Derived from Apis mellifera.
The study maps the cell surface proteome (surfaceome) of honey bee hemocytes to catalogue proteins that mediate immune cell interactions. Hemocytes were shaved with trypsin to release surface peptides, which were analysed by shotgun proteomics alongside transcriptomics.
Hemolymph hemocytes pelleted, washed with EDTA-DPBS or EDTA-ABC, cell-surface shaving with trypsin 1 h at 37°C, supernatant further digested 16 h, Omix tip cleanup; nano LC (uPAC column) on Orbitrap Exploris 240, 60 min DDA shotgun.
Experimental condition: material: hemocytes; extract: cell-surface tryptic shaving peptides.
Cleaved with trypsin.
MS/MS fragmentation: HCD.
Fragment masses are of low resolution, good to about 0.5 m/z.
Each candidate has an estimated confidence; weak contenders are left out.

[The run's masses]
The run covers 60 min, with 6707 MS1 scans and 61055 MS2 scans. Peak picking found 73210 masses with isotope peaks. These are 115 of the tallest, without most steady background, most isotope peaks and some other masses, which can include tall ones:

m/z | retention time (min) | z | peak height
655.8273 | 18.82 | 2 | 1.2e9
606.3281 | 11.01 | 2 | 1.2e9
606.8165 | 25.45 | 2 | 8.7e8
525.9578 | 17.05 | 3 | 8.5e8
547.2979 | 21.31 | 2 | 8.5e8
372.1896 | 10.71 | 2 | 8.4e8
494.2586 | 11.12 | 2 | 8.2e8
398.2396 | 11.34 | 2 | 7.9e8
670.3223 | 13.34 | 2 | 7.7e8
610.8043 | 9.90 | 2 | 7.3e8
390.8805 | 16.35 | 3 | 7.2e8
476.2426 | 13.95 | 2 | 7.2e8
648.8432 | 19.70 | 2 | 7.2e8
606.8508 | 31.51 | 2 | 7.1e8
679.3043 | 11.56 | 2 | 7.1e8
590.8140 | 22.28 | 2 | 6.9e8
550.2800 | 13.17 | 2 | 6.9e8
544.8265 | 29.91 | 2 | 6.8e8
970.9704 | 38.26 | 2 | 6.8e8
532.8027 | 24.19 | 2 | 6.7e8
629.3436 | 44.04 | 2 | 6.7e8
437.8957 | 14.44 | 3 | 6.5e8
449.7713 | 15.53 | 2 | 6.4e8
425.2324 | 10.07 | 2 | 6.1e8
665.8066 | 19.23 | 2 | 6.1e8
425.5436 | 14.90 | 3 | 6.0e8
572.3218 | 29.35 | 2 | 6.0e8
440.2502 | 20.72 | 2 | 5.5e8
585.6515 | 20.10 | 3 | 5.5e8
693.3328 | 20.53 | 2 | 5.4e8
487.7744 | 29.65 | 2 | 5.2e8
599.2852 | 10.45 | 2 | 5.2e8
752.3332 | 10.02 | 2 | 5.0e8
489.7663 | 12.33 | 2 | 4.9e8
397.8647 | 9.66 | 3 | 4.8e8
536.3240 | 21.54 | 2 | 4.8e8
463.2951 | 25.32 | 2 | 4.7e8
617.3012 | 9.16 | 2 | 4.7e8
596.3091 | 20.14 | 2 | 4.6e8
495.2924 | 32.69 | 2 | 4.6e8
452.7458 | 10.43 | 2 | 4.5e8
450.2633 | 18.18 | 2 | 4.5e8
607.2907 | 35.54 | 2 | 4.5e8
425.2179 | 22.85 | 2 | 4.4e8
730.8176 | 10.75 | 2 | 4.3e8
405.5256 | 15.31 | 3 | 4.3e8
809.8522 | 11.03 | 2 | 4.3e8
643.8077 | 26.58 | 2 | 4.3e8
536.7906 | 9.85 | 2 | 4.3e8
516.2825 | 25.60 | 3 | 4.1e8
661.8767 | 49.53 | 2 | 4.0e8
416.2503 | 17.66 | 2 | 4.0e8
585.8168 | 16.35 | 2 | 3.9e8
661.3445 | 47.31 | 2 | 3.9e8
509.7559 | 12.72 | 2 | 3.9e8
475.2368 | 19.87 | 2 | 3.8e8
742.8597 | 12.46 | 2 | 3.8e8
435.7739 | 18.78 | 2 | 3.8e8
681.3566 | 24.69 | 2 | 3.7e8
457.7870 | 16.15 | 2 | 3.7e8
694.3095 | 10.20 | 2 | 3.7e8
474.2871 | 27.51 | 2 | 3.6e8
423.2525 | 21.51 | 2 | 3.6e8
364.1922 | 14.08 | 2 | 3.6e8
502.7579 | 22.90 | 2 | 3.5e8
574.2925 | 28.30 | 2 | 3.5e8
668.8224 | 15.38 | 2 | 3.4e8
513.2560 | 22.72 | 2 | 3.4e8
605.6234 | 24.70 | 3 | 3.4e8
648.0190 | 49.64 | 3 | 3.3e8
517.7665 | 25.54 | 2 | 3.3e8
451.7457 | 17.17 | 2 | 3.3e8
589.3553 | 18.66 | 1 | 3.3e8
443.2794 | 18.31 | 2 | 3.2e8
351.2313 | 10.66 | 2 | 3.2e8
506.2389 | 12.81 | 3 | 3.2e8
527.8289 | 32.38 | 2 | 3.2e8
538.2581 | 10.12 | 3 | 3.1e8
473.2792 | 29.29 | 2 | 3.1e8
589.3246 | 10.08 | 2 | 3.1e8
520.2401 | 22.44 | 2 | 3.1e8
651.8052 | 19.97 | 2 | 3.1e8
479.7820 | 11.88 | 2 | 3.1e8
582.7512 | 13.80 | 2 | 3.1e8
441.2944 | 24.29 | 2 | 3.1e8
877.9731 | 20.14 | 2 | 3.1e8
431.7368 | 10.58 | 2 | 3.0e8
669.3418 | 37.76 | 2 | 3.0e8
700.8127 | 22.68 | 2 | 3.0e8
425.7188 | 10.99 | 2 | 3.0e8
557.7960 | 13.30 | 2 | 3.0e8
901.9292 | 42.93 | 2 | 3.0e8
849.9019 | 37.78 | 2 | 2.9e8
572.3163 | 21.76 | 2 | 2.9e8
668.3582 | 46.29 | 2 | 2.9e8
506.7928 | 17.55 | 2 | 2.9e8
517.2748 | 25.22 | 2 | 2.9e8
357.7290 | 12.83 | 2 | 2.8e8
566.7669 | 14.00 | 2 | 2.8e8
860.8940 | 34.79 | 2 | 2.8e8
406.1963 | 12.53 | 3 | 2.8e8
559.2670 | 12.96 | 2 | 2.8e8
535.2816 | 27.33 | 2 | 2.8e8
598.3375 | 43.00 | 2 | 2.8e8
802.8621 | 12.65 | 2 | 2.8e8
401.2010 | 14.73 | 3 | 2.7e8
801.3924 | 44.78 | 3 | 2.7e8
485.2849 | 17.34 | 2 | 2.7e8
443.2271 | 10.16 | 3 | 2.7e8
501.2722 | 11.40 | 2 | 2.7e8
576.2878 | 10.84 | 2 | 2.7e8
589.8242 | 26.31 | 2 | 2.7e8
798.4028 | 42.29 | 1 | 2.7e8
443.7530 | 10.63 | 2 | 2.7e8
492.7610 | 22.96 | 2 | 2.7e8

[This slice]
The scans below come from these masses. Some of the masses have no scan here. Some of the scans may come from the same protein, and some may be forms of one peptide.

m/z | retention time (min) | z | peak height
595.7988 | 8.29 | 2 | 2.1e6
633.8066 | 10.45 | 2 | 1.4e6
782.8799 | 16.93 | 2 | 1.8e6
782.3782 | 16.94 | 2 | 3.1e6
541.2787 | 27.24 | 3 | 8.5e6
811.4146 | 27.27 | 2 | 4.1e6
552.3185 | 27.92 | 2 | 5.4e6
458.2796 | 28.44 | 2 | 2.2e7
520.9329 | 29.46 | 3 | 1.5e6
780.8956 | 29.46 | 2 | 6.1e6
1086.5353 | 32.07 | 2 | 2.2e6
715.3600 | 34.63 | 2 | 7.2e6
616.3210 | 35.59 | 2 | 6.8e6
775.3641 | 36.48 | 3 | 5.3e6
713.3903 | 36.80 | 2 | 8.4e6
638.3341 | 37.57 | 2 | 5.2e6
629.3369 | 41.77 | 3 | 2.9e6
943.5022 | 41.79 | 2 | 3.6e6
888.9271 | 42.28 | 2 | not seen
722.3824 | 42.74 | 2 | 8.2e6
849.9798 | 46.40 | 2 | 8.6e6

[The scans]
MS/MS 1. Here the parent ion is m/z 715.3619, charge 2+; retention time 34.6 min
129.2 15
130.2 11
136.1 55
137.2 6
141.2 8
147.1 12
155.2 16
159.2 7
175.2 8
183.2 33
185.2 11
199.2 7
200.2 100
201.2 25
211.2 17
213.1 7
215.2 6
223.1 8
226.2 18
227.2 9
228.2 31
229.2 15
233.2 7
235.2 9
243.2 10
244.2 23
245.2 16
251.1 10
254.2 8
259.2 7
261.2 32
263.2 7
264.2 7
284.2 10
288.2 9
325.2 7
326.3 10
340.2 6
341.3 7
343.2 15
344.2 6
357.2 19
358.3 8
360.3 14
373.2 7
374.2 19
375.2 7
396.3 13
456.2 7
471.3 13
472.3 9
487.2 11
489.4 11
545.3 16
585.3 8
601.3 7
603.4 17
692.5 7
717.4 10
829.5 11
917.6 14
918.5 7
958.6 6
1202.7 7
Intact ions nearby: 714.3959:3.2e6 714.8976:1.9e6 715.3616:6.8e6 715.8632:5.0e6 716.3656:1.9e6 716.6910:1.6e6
Annotated peaks:
147.1	y1
261.2	y2
360.3	y3
489.4	y4
603.4	y5
829.5	y7
958.6	y8
1202.7	y10
228.2	b2
343.2	b3
601.3	b5
129.2	y1-H2O
243.2	y2-H2O
244.2	y2-NH3
471.3	y4-H2O
211.2	b2-NH3
325.2	b3-H2O
326.3	b3-NH3
200.2	a2
Likeliest peptide: NLDEEILNEVNK (high, 99%)
Source protein: Myb-like protein X (LOC551646, A0A7M7MW77)

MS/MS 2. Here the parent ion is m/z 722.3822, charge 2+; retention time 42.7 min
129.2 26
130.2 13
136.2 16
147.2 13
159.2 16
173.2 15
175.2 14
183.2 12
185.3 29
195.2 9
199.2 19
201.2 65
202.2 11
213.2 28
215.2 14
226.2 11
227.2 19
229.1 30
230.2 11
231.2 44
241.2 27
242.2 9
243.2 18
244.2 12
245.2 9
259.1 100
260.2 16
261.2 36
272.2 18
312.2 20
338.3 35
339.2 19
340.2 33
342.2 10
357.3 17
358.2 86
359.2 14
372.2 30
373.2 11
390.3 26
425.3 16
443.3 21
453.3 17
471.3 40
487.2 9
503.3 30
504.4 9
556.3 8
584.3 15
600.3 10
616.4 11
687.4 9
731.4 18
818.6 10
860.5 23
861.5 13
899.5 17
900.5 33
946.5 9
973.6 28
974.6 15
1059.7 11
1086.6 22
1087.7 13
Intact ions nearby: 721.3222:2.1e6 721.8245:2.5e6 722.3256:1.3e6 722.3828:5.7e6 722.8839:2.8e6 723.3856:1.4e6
Annotated peaks:
147.2	y1
261.2	y2
390.3	y3
503.3	y4
616.4	y5
731.4	y6
860.5	y7
973.6	y8
1086.6	y9
259.1	b2
358.2	b3
471.3	b4
584.3	b5
129.2	y1-H2O
243.2	y2-H2O
372.2	y3-H2O
241.2	b2-H2O
340.2	b3-H2O
453.3	b4-H2O
231.2	a2
443.3	a4
556.3	a5
359.2	b3+i
504.4	y4+i
861.5	y7+i
974.6	y8+i
1087.7	y9+i
Likeliest peptide: EEVIIEDIIENK (high, 99%)
Source protein: Myb-like protein X (LOC551646, A0A7M7MW77)

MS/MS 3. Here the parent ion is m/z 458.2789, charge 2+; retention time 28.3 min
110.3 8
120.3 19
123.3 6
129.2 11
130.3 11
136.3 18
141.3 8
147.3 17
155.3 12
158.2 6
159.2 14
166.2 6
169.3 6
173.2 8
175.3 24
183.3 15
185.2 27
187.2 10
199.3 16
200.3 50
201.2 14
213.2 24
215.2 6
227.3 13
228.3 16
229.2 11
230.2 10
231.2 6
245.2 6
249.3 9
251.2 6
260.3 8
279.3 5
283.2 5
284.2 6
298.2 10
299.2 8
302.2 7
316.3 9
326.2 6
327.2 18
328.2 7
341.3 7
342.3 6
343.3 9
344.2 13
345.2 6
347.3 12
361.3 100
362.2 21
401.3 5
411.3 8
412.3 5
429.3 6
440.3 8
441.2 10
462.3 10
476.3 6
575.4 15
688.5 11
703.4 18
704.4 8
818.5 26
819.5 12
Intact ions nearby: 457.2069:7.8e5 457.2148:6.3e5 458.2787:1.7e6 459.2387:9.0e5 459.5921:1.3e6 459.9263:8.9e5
Annotated peaks:
147.3	y1
260.3	y2
361.3	y3
476.3	y4
688.5	y6
228.3	b2
327.2	b3
440.3	b4
129.2	y1-H2O
343.3	y3-H2O
200.3	a2
362.2	y3+i
Likeliest peptide: NIVIDTIK (fairly high, 95%)
Source protein: Peroxisomal membrane protein 11B (410889, A0A7M7R9A9)

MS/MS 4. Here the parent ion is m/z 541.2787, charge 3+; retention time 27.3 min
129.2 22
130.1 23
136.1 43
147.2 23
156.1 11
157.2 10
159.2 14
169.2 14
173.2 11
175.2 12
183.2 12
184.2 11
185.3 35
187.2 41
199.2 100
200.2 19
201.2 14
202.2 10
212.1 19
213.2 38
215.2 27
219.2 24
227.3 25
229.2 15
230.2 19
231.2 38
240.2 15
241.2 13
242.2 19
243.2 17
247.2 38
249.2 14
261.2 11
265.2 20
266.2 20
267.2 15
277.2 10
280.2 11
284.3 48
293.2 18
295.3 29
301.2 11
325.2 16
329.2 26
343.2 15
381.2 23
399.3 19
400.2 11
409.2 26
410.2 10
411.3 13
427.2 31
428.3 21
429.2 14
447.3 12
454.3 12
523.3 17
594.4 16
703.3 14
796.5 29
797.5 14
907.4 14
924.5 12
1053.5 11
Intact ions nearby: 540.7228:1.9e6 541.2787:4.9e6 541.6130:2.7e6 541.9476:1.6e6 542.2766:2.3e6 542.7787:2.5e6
Annotated peaks:
147.2	y1
284.3	y2
447.3	y3
594.4	y4
796.5	y6
924.5	y7
1053.5	y8
227.3	b2
129.2	y1-H2O
130.1	y1-NH3
199.2	a2
266.2	y2-H2O or y6(3+)
136.1	Imm-Y
797.5	y6+i
Likeliest peptide: LIQTLEQSDFYHK (high, 99%)
Source protein: Palmitoyl-protein thioesterase 1 (LOC551664, A0A7M7L6P4)

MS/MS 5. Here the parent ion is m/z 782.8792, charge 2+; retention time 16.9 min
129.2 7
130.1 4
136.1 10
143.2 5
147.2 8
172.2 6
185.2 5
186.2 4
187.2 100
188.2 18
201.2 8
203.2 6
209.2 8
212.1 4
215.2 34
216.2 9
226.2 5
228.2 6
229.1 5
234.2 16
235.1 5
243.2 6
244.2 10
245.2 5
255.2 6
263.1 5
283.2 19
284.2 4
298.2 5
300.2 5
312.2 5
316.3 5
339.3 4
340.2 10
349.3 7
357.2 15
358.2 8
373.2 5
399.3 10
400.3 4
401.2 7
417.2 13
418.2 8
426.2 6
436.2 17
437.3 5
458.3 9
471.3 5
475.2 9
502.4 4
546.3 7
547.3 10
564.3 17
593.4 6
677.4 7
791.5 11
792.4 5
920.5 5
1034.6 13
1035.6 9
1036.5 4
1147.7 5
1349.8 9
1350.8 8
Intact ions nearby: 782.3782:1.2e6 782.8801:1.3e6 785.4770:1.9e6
Annotated peaks:
147.2	y1
234.2	y2
349.3	y3
436.2	y4
564.3	y5
677.4	y6
791.5	y7
920.5	y8
1034.6	y9
1147.7	y10
1349.8	y12
215.2	b2
417.2	b4
129.2	y1-H2O
546.3	y5-H2O
547.3	y5-NH3
399.3	b4-H2O
187.2	a2
502.4	a5
437.3	y4+i
792.4	y7+i
1035.6	y9+i
1350.8	y12+i
Likeliest peptide: TLSDINENIQSDSK at M+1 (high, 99%)
Source protein: Myb-like protein X (LOC551646, A0A7M7MW77)

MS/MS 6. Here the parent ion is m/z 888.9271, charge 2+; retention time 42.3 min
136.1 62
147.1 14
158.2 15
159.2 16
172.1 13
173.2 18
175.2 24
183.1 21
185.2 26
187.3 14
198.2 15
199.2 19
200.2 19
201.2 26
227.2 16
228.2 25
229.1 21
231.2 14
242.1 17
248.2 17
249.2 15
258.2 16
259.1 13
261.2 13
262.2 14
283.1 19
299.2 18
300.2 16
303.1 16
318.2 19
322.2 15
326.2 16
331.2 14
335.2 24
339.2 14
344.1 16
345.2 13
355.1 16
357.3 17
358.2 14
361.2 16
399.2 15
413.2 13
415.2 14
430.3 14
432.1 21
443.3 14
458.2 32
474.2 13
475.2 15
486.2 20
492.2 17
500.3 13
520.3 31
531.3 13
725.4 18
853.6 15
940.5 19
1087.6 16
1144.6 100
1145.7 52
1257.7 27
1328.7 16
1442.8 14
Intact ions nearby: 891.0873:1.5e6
Annotated peaks:
175.2	y1
322.2	y2
725.4	y6
853.6	y7
940.5	y8
1087.6	y9
1144.6	y10
1257.7	y11
1328.7	y12
1442.8	y13
172.1	b2
335.2	b3
520.3	b5
158.2	y1-NH3
318.2	b3-NH3
136.1	Imm-Y
1145.7	y10+i
Likeliest peptide: NGYNAIGFSQGAQFFR (high, 99%)
Source protein: Palmitoyl-protein thioesterase 1 (LOC551664, A0A7M7L6P4)

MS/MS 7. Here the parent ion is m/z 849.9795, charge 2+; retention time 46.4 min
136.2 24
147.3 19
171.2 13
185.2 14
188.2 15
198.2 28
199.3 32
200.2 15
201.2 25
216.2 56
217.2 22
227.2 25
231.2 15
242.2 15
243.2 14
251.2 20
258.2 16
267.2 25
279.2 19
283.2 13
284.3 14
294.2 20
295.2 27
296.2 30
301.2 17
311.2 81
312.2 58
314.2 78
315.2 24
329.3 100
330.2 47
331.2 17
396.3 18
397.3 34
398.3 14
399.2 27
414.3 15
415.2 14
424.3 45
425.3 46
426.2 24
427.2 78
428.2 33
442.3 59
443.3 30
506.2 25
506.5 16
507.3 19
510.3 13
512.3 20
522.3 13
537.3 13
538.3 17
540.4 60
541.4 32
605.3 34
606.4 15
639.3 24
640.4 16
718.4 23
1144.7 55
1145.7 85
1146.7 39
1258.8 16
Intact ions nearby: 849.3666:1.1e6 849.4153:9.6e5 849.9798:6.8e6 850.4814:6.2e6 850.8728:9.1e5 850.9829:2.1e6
Annotated peaks:
147.3	y1
506.2	y4
605.3	y5
718.4	y6
1144.7	y10
216.2	b2
329.3	b3
442.3	b4
258.2	y2-H2O
198.2	b2-H2O
311.2	b3-H2O
424.3	b4-H2O
425.3	b4-NH3
537.3	b5-H2O
538.3	b5-NH3
188.2	a2
301.2	a3
414.3	a4
606.4	y5+i
Likeliest peptide: QSLLIPSEIIVTEEK (high, 99%)
Source protein: Myb-like protein X (LOC551646, A0A7M7MW77)

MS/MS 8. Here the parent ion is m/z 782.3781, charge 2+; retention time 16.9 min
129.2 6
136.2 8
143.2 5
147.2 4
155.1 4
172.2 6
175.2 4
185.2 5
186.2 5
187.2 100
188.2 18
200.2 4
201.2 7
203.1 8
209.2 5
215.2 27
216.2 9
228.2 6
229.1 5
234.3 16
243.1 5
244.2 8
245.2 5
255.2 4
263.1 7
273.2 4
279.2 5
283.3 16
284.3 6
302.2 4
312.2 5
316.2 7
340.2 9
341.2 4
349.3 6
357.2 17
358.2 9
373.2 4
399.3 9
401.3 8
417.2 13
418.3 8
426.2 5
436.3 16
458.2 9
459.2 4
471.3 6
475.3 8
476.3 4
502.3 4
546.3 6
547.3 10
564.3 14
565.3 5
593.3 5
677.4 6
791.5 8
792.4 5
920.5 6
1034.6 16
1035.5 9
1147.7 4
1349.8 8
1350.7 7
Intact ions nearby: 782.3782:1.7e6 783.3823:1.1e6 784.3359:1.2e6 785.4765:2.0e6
Annotated peaks:
147.2	y1
234.3	y2
349.3	y3
436.3	y4
564.3	y5
677.4	y6
791.5	y7
920.5	y8
1034.6	y9
1147.7	y10
1349.8	y12
215.2	b2
302.2	b3
417.2	b4
129.2	y1-H2O
546.3	y5-H2O
547.3	y5-NH3
399.3	b4-H2O
187.2	a2
502.3	a5
565.3	y5+i
792.4	y7+i
1035.5	y9+i
1350.7	y12+i
Likeliest peptide: TLSDINENIQSDSK (high, 99%)
Source protein: Myb-like protein X (LOC551646, A0A7M7MW77)

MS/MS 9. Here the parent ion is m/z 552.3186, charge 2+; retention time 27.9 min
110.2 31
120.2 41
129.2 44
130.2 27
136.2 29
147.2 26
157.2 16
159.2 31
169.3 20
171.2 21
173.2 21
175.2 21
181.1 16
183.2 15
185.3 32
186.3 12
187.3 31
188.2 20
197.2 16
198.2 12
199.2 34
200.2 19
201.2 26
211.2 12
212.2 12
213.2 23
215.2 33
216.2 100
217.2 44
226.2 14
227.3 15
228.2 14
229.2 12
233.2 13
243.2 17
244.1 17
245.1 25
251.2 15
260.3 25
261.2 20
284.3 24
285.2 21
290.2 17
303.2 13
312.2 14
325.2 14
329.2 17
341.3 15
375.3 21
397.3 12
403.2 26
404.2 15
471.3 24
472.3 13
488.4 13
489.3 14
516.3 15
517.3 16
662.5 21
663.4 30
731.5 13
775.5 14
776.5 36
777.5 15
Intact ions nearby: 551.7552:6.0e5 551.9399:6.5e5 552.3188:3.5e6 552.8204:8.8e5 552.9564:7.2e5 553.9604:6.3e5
Annotated peaks:
147.2	y1
260.3	y2
488.4	y4
662.5	y6
775.5	y7
216.2	b2
329.2	b3
731.5	b7
129.2	y1-H2O
243.2	y2-NH3
471.3	y4-NH3
199.2	b2-NH3
312.2	b3-NH3
Likeliest peptide: TNIISSDIIK (high, 99%)
Source protein: Myb-like protein X (LOC551646, A0A7M7MW77)

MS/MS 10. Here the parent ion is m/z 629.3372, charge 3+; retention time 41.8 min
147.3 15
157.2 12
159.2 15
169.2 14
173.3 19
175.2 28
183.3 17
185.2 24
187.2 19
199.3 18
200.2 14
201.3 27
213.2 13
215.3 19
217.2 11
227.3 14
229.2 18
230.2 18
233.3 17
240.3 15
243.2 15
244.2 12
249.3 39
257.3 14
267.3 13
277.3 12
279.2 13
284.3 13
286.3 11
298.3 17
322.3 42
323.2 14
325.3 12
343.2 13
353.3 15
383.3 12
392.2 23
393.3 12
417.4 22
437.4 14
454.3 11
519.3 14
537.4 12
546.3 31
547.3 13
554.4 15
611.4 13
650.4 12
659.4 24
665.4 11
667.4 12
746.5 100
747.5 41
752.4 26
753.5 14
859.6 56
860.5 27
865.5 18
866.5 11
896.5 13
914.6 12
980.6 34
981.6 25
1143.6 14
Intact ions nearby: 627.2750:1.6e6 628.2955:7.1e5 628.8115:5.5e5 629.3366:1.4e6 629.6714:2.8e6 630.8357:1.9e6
Annotated peaks:
175.2	y1
417.4	y3
546.3	y4
659.4	y5
746.5	y6
859.6	y7
257.3	b2
914.6	b8
157.2	y1-H2O
286.3	y2-NH3
353.3	b3-NH3
454.3	b4-NH3
554.4	b5-H2O
667.4	b6-H2O
896.5	b8-H2O
229.2	a2
547.3	y4+i
747.5	y6+i
860.5	y7+i
Likeliest peptide: QQITTIDNIISIENQR (high, 99%)
Source protein: Myb-like protein X (LOC551646, A0A7M7MW77)

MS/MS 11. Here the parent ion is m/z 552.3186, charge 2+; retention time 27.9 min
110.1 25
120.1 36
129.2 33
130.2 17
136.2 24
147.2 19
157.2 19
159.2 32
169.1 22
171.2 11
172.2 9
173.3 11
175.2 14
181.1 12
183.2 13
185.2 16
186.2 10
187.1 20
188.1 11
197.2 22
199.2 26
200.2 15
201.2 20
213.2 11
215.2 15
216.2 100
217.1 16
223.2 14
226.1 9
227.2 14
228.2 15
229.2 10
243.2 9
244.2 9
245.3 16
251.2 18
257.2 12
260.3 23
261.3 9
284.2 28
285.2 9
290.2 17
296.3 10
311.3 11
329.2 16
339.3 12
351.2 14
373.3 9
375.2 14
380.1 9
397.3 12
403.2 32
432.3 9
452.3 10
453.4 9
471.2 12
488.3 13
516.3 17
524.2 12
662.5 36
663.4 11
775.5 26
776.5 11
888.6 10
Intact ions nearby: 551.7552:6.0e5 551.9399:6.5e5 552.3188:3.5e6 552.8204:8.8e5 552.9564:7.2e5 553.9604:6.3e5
Same precursor as scan 9 and at about the same time. Recurring here: that scan's b2, b3, y1, y2, y4, y6 and y7.
Annotated peaks:
147.2	y1
260.3	y2
373.3	y3
488.3	y4
662.5	y6
775.5	y7
888.6	y8
216.2	b2
329.2	b3
129.2	y1-H2O
243.2	y2-NH3
199.2	b2-NH3
311.3	b3-H2O
663.4	y6+i
776.5	y7+i
Likeliest peptide: TNIISSDIIK (high, 99%)
Source protein: Myb-like protein X (LOC551646, A0A7M7MW77)

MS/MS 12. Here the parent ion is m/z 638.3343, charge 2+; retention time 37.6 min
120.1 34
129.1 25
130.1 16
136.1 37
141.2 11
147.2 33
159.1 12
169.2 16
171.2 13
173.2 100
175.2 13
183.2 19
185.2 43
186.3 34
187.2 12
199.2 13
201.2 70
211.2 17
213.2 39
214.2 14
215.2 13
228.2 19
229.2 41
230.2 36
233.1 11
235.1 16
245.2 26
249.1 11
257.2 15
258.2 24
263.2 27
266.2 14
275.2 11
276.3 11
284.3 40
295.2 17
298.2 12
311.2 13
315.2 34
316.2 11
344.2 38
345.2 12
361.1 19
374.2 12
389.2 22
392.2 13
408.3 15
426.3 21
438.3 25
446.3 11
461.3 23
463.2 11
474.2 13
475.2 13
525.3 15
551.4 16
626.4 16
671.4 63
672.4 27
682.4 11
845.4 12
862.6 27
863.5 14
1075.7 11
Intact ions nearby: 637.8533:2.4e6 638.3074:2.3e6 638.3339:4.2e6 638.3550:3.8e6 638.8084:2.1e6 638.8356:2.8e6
Annotated peaks:
147.2	y1
276.3	y2
389.2	y3
862.6	y7
1075.7	y9
201.2	b2
315.2	b3
129.1	y1-H2O
258.2	y2-H2O
183.2	b2-H2O
298.2	b3-NH3
173.2	a2
863.5	y7+i
Likeliest peptide: SLNVMDNILEK (high, 99%)
Source protein: Myb-like protein X (LOC551646, A0A7M7MW77)

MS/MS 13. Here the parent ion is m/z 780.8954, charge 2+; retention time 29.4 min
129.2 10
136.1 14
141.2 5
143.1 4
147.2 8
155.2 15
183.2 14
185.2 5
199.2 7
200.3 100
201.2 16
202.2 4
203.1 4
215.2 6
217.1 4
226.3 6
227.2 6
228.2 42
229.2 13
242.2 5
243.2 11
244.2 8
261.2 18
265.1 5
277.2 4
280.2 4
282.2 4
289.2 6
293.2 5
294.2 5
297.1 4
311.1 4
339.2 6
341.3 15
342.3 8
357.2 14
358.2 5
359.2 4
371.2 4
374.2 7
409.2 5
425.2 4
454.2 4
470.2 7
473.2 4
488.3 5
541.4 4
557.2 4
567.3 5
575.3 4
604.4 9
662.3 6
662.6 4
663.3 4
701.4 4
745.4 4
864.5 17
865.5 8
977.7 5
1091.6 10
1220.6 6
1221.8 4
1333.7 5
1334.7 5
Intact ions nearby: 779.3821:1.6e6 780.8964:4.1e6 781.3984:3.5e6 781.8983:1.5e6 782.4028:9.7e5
Annotated peaks:
147.2	y1
261.2	y2
374.2	y3
488.3	y4
575.3	y5
662.3	y6
864.5	y8
977.7	y9
1091.6	y10
1220.6	y11
1333.7	y12
228.2	b2
341.3	b3
129.2	y1-H2O
243.2	y2-H2O
357.2	y3-NH3
567.3	b5-NH3
200.3	a2
865.5	y8+i
1221.8	y11+i
1334.7	y12+i
Likeliest peptide: NILENISDSSNINK (high, 99%)
Source protein: Myb-like protein X (LOC551646, A0A7M7MW77)

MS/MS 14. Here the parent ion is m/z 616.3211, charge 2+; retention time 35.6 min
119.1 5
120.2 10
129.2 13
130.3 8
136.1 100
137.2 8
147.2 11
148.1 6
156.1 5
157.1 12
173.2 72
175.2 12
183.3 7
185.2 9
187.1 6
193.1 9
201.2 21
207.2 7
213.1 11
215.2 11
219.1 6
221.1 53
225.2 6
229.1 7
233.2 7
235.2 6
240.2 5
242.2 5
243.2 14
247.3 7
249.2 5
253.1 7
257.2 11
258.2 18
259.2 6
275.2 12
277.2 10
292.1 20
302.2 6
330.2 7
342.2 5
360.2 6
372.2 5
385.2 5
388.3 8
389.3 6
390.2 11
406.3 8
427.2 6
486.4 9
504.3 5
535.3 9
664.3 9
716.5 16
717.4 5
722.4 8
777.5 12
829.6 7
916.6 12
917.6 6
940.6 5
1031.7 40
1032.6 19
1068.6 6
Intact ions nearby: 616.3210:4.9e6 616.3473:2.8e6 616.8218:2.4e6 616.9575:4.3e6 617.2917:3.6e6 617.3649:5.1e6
Annotated peaks:
147.2	y1
275.2	y2
388.3	y3
535.3	y4
664.3	y5
777.5	y6
940.6	y7
1068.6	y9
221.1	b2
292.1	b3
129.2	y1-H2O
257.2	y2-H2O
258.2	y2-NH3
193.1	a2
427.2	a4
120.2	Imm-F
Likeliest peptide: YGAYLEFIQK (high, 99%)
Source protein: Palmitoyl-protein thioesterase 1 (LOC551664, A0A7M7L6P4)

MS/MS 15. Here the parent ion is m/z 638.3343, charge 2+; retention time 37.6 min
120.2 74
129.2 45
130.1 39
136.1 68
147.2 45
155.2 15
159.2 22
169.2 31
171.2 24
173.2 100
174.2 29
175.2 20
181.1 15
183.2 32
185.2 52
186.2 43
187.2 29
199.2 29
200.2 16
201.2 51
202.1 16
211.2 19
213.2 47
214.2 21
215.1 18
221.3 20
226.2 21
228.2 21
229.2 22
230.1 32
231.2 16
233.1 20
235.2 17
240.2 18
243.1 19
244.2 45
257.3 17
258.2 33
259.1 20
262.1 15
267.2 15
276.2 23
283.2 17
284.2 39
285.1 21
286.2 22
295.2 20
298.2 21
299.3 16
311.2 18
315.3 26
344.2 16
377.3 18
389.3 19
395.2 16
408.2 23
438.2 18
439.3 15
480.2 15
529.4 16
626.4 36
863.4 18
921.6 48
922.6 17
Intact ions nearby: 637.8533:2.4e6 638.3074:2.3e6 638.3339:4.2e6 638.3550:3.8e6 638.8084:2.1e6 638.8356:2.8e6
Same precursor as scan 12 and at about the same time. The peaks in common include that scan's b2, b3, y1, y2 and y3.
Annotated peaks:
147.2	y1
276.2	y2
389.3	y3
201.2	b2
315.3	b3
129.2	y1-H2O
183.2	b2-H2O
298.2	b3-NH3
173.2	a2
Likeliest peptide: SLNVMDNILEK (high, 99%)
Source protein: Myb-like protein X (LOC551646, A0A7M7MW77)

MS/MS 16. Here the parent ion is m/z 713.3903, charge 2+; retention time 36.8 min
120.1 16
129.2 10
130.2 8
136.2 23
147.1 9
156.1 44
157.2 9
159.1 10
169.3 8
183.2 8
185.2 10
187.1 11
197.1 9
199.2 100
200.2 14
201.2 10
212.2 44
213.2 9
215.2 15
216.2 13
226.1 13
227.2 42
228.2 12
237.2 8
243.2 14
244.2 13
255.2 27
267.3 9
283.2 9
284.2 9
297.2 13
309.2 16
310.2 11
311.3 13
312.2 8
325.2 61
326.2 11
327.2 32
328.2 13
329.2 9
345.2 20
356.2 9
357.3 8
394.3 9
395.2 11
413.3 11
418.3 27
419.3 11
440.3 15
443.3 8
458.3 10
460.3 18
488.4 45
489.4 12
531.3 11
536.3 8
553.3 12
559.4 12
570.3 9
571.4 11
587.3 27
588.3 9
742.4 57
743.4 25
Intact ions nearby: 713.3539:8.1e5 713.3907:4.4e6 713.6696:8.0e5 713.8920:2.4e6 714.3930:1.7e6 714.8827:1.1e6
Annotated peaks:
156.1	y1
255.2	y2
418.3	y3
531.3	y4
742.4	y6
536.3	y9(2+)
227.2	b2
356.2	b3
571.4	b5
237.2	y2-H2O
553.3	b5-H2O
199.2	a2
136.2	Imm-Y
743.4	y6+i
Likeliest peptide: LIENTIPNIYVH (high, 99%)
Source protein: Palmitoyl-protein thioesterase 1 (LOC551664, A0A7M7L6P4)

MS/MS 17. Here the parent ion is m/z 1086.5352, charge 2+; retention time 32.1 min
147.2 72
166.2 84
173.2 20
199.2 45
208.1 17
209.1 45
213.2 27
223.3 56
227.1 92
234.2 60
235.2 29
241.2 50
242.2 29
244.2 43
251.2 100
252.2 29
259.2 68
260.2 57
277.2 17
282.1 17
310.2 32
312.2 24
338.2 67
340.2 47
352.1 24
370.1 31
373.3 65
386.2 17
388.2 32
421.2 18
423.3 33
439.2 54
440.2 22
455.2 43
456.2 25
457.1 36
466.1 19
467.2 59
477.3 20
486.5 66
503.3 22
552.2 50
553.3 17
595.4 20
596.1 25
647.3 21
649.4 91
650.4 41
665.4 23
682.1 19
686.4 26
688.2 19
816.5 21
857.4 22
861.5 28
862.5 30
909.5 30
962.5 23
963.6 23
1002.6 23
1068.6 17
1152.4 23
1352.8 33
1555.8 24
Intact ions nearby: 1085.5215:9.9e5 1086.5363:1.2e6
Annotated peaks:
147.2	y1
373.3	y3
486.5	y4
686.4	y6
1002.6	y9
208.1	b2-H2O
209.1	b2-NH3
338.2	b3-NH3
466.1	b4-H2O
467.2	b4-NH3
595.4	b5-H2O
596.1	b5-NH3
682.1	b6-H2O
1152.4	b10-H2O
1555.8	b14-H2O
909.5	b8-H2O or y16(2+)
Likeliest peptide: QPEEESVQNESNDSIILIK (fairly high, 90%)
Source protein: Myb-like protein X (LOC551646, A0A7M7MW77)

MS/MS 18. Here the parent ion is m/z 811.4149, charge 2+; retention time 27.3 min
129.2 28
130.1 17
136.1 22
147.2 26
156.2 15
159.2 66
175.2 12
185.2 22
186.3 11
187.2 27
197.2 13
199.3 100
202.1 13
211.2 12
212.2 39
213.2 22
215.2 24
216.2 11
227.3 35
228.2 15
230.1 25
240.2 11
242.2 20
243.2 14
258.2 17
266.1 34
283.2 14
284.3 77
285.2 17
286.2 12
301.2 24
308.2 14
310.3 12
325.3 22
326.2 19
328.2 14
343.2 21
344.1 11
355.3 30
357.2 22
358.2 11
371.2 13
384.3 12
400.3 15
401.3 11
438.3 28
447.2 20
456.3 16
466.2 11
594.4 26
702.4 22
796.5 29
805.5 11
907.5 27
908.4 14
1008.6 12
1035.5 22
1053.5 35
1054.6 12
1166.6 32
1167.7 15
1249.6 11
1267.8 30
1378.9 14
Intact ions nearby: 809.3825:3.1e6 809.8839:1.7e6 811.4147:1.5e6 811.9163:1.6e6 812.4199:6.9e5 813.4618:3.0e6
Same neutral mass as scan 4, at another charge and at about the same time. Shared peaks include scan 4's b2, y1, y2, y3, y4, y6 and y8.
Annotated peaks:
147.2	y1
284.3	y2
447.2	y3
594.4	y4
796.5	y6
1053.5	y8
1166.6	y9
1267.8	y10
227.3	b2
355.3	b3
456.3	b4
129.2	y1-H2O
266.1	y2-H2O
907.5	y7-NH3
1035.5	y8-H2O
1249.6	y10-H2O
438.3	b4-H2O
199.3	a2
136.1	Imm-Y
908.4	y7-NH3+i
1054.6	y8+i
1167.7	y9+i
Likeliest peptide: LIQTLEQSDFYHK (high, 99%)
Source protein: Palmitoyl-protein thioesterase 1 (LOC551664, A0A7M7L6P4)

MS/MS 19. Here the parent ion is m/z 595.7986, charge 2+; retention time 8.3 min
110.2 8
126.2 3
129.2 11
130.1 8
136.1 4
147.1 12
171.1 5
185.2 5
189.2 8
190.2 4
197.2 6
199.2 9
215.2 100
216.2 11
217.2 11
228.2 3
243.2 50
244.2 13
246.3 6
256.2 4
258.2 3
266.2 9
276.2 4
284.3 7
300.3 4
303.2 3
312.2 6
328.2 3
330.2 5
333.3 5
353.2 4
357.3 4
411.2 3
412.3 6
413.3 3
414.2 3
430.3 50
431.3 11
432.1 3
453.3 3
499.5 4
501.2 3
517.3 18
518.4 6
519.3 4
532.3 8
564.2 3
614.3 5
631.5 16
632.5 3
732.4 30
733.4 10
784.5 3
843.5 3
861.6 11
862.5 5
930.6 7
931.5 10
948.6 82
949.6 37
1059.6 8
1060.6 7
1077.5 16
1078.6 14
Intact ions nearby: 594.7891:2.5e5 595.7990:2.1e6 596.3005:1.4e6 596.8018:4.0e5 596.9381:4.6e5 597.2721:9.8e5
Annotated peaks:
147.1	y1
246.3	y2
333.3	y3
430.3	y4
517.3	y5
631.5	y6
732.4	y7
861.6	y8
948.6	y9
1077.5	y10
243.2	b2
330.2	b3
129.2	y1-H2O
228.2	y2-H2O
412.3	y4-H2O
614.3	y6-NH3
843.5	y8-H2O
930.6	y9-H2O
931.5	y9-NH3
1059.6	y10-H2O
312.2	b3-H2O
215.2	a2
532.3	a5
518.4	y5+i
632.5	y6+i
733.4	y7+i
862.5	y8+i
949.6	y9+i
1078.6	y10+i
Likeliest peptide: IESETNSPSVK (high, 99%)
Source protein: Myb-like protein X (LOC551646, A0A7M7MW77)

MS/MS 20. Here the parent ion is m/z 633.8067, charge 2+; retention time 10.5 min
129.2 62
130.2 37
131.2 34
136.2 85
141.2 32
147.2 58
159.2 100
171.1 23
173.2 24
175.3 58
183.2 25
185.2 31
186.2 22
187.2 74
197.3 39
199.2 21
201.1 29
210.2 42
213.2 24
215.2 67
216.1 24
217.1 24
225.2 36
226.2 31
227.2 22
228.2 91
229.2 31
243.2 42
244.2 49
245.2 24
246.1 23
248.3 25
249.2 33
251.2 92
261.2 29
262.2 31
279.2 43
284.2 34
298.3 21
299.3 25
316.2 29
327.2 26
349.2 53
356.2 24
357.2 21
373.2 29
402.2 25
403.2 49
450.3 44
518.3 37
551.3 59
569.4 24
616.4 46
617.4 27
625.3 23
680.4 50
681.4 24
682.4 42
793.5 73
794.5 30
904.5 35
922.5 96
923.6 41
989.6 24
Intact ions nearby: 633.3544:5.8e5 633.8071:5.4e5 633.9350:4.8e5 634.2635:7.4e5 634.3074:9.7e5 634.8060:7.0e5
Annotated peaks:
147.2	y1
262.2	y2
349.2	y3
450.3	y4
551.3	y5
680.4	y6
793.5	y7
922.5	y8
159.2	b2
129.2	y1-H2O
141.2	b2-H2O
228.2	b3-H2O
327.2	b4-H2O
569.4	b6-H2O
681.4	y6+i
794.5	y7+i
923.6	y8+i
Likeliest peptide: ASSVELETTSDK (high, 99%)
Source protein: Myb-like protein X (LOC551646, A0A7M7MW77)

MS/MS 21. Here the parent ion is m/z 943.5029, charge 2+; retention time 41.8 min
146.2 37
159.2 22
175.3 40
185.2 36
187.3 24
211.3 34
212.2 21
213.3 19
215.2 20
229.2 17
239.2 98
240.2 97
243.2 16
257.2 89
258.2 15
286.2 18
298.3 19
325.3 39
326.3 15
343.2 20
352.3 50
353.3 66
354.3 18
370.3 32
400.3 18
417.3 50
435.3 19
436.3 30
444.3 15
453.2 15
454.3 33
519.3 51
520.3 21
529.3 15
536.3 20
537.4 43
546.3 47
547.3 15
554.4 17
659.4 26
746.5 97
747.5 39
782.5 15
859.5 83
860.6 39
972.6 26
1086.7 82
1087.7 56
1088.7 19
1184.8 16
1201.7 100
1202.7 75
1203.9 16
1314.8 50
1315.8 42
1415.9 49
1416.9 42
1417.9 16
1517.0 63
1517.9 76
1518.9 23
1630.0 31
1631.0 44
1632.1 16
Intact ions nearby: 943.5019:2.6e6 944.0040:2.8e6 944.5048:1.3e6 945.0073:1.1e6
Same neutral mass as scan 10, in a different charge state and at about the same time. Shared peaks include scan 10's b2, y1, y3, y4, y5, y6 and y7.
Annotated peaks:
175.3	y1
417.3	y3
546.3	y4
659.4	y5
746.5	y6
859.5	y7
972.6	y8
1086.7	y9
1201.7	y10
1314.8	y11
1415.9	y12
1517.0	y13
1630.0	y14
257.2	b2
370.3	b3
286.2	y2-NH3
400.3	y3-NH3
529.3	y4-NH3
1184.8	y10-NH3
239.2	b2-H2O
352.3	b3-H2O
353.3	b3-NH3
453.2	b4-H2O
454.3	b4-NH3
554.4	b5-H2O
782.5	b7-H2O
229.2	a2
354.3	b3-NH3+i
547.3	y4+i
747.5	y6+i
860.6	y7+i
1087.7	y9+i
1202.7	y10+i
1315.8	y11+i
1416.9	y12+i
Likeliest peptide: QQITTIDNIISIENQR (high, 99%)
Source protein: Myb-like protein X (LOC551646, A0A7M7MW77)

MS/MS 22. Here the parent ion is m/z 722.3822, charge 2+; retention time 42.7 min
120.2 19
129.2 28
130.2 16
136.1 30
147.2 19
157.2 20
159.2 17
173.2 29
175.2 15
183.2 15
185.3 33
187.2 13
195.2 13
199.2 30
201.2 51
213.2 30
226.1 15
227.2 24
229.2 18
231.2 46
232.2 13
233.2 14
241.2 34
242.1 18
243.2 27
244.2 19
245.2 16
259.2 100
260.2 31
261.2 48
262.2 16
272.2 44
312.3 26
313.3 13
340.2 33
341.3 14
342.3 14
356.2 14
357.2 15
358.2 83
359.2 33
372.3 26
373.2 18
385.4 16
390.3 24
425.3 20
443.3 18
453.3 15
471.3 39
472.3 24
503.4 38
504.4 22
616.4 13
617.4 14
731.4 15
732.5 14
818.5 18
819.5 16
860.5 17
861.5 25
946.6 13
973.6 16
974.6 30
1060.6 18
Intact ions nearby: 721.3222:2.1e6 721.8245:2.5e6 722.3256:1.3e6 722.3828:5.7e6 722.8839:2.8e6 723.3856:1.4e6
The same precursor as scan 2 and at about the same time. Recurring here: that scan's y1, y2, y3, y4, y5, y6, y7 and y8.
Annotated peaks:
147.2	y1
261.2	y2
390.3	y3
503.4	y4
616.4	y5
731.4	y6
860.5	y7
973.6	y8
259.2	b2
358.2	b3
471.3	b4
129.2	y1-H2O
243.2	y2-H2O
372.3	y3-H2O
241.2	b2-H2O
340.2	b3-H2O
453.3	b4-H2O
231.2	a2
443.3	a4
Likeliest peptide: EEVIIEDIIENK (high, 99%)
Source protein: Myb-like protein X (LOC551646, A0A7M7MW77)

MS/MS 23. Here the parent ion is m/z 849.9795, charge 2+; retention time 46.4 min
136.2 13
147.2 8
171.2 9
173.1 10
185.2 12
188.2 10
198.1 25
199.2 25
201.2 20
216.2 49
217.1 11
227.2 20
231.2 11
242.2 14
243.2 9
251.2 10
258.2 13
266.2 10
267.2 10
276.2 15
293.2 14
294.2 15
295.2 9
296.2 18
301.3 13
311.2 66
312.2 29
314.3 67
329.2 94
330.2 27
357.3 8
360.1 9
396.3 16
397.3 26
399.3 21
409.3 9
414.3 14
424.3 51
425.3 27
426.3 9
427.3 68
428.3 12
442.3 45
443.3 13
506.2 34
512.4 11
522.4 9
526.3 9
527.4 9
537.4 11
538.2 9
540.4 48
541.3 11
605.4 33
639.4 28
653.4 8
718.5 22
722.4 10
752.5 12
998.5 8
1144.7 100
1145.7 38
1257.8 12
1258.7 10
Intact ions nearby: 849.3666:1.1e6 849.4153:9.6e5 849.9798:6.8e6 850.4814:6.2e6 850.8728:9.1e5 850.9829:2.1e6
Same precursor as scan 7 and at about the same time. Recurring here: that scan's b2, b3, b4, y1, y4, y5, y6 and y10.
Annotated peaks:
147.2	y1
276.2	y2
506.2	y4
605.4	y5
718.5	y6
1144.7	y10
1257.8	y11
216.2	b2
329.2	b3
442.3	b4
258.2	y2-H2O
198.1	b2-H2O
311.2	b3-H2O
424.3	b4-H2O
537.4	b5-H2O
722.4	b7-NH3
188.2	a2
301.3	a3
414.3	a4
443.3	b4+i
1145.7	y10+i
1258.7	y11+i
Likeliest peptide: QSLLIPSEIIVTEEK (high, 99%)
Source protein: Myb-like protein X (LOC551646, A0A7M7MW77)

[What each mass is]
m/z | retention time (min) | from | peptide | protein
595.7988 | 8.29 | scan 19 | IESETNSPSVK | Myb-like protein X (A0A7M7MW77)
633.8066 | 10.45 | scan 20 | ASSVELETTSDK | Myb-like protein X (A0A7M7MW77)
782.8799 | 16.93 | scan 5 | TLSDINENIQSDSK at M+1 | Myb-like protein X (A0A7M7MW77)
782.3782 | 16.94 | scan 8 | TLSDINENIQSDSK | Myb-like protein X (A0A7M7MW77)
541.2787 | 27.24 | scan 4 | LIQTLEQSDFYHK | Palmitoyl-protein thioesterase 1 (A0A7M7L6P4)
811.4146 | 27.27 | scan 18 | LIQTLEQSDFYHK | Palmitoyl-protein thioesterase 1 (A0A7M7L6P4)
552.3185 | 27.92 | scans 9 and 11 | TNIISSDIIK | Myb-like protein X (A0A7M7MW77)
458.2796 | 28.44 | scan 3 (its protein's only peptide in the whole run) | NIVIDTIK | Peroxisomal membrane protein 11B (A0A7M7R9A9) (rests on one peptide)
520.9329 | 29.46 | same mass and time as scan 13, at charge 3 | NILENISDSSNINK | Myb-like protein X (A0A7M7MW77)
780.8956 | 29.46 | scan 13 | NILENISDSSNINK | Myb-like protein X (A0A7M7MW77)
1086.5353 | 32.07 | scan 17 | QPEEESVQNESNDSIILIK | Myb-like protein X (A0A7M7MW77)
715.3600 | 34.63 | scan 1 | NLDEEILNEVNK | Myb-like protein X (A0A7M7MW77)
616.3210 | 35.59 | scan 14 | YGAYLEFIQK | Palmitoyl-protein thioesterase 1 (A0A7M7L6P4)
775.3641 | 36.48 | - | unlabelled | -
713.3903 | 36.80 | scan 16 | LIENTIPNIYVH | Palmitoyl-protein thioesterase 1 (A0A7M7L6P4)
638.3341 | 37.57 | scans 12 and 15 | SLNVMDNILEK | Myb-like protein X (A0A7M7MW77)
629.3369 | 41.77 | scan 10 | QQITTIDNIISIENQR | Myb-like protein X (A0A7M7MW77)
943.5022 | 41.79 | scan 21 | QQITTIDNIISIENQR | Myb-like protein X (A0A7M7MW77)
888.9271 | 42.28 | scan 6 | NGYNAIGFSQGAQFFR | Palmitoyl-protein thioesterase 1 (A0A7M7L6P4)
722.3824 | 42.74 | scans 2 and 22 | EEVIIEDIIENK | Myb-like protein X (A0A7M7MW77)
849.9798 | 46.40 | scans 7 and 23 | QSLLIPSEIIVTEEK | Myb-like protein X (A0A7M7MW77)

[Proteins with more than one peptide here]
- Scans 1, 2, 5, 7, 8, 9, 10, 11, 12, 13, 15, 17, 19, 20, 21, 22 and 23: 11 peptides of Myb-like protein X (LOC551646, A0A7M7MW77). These scans cover residues 62-77, 83-92, 126-136, 143-154, 173-187, 201-214, 264-282, 893-903, 979-990, 993-1004 and 1010-1023 of its 1095 residues.
- Scans 4, 6, 14, 16 and 18: 4 peptides of Palmitoyl-protein thioesterase 1 (LOC551664, A0A7M7L6P4). These scans cover residues 52-63, 102-117, 164-173 and 249-261 of its 302 residues.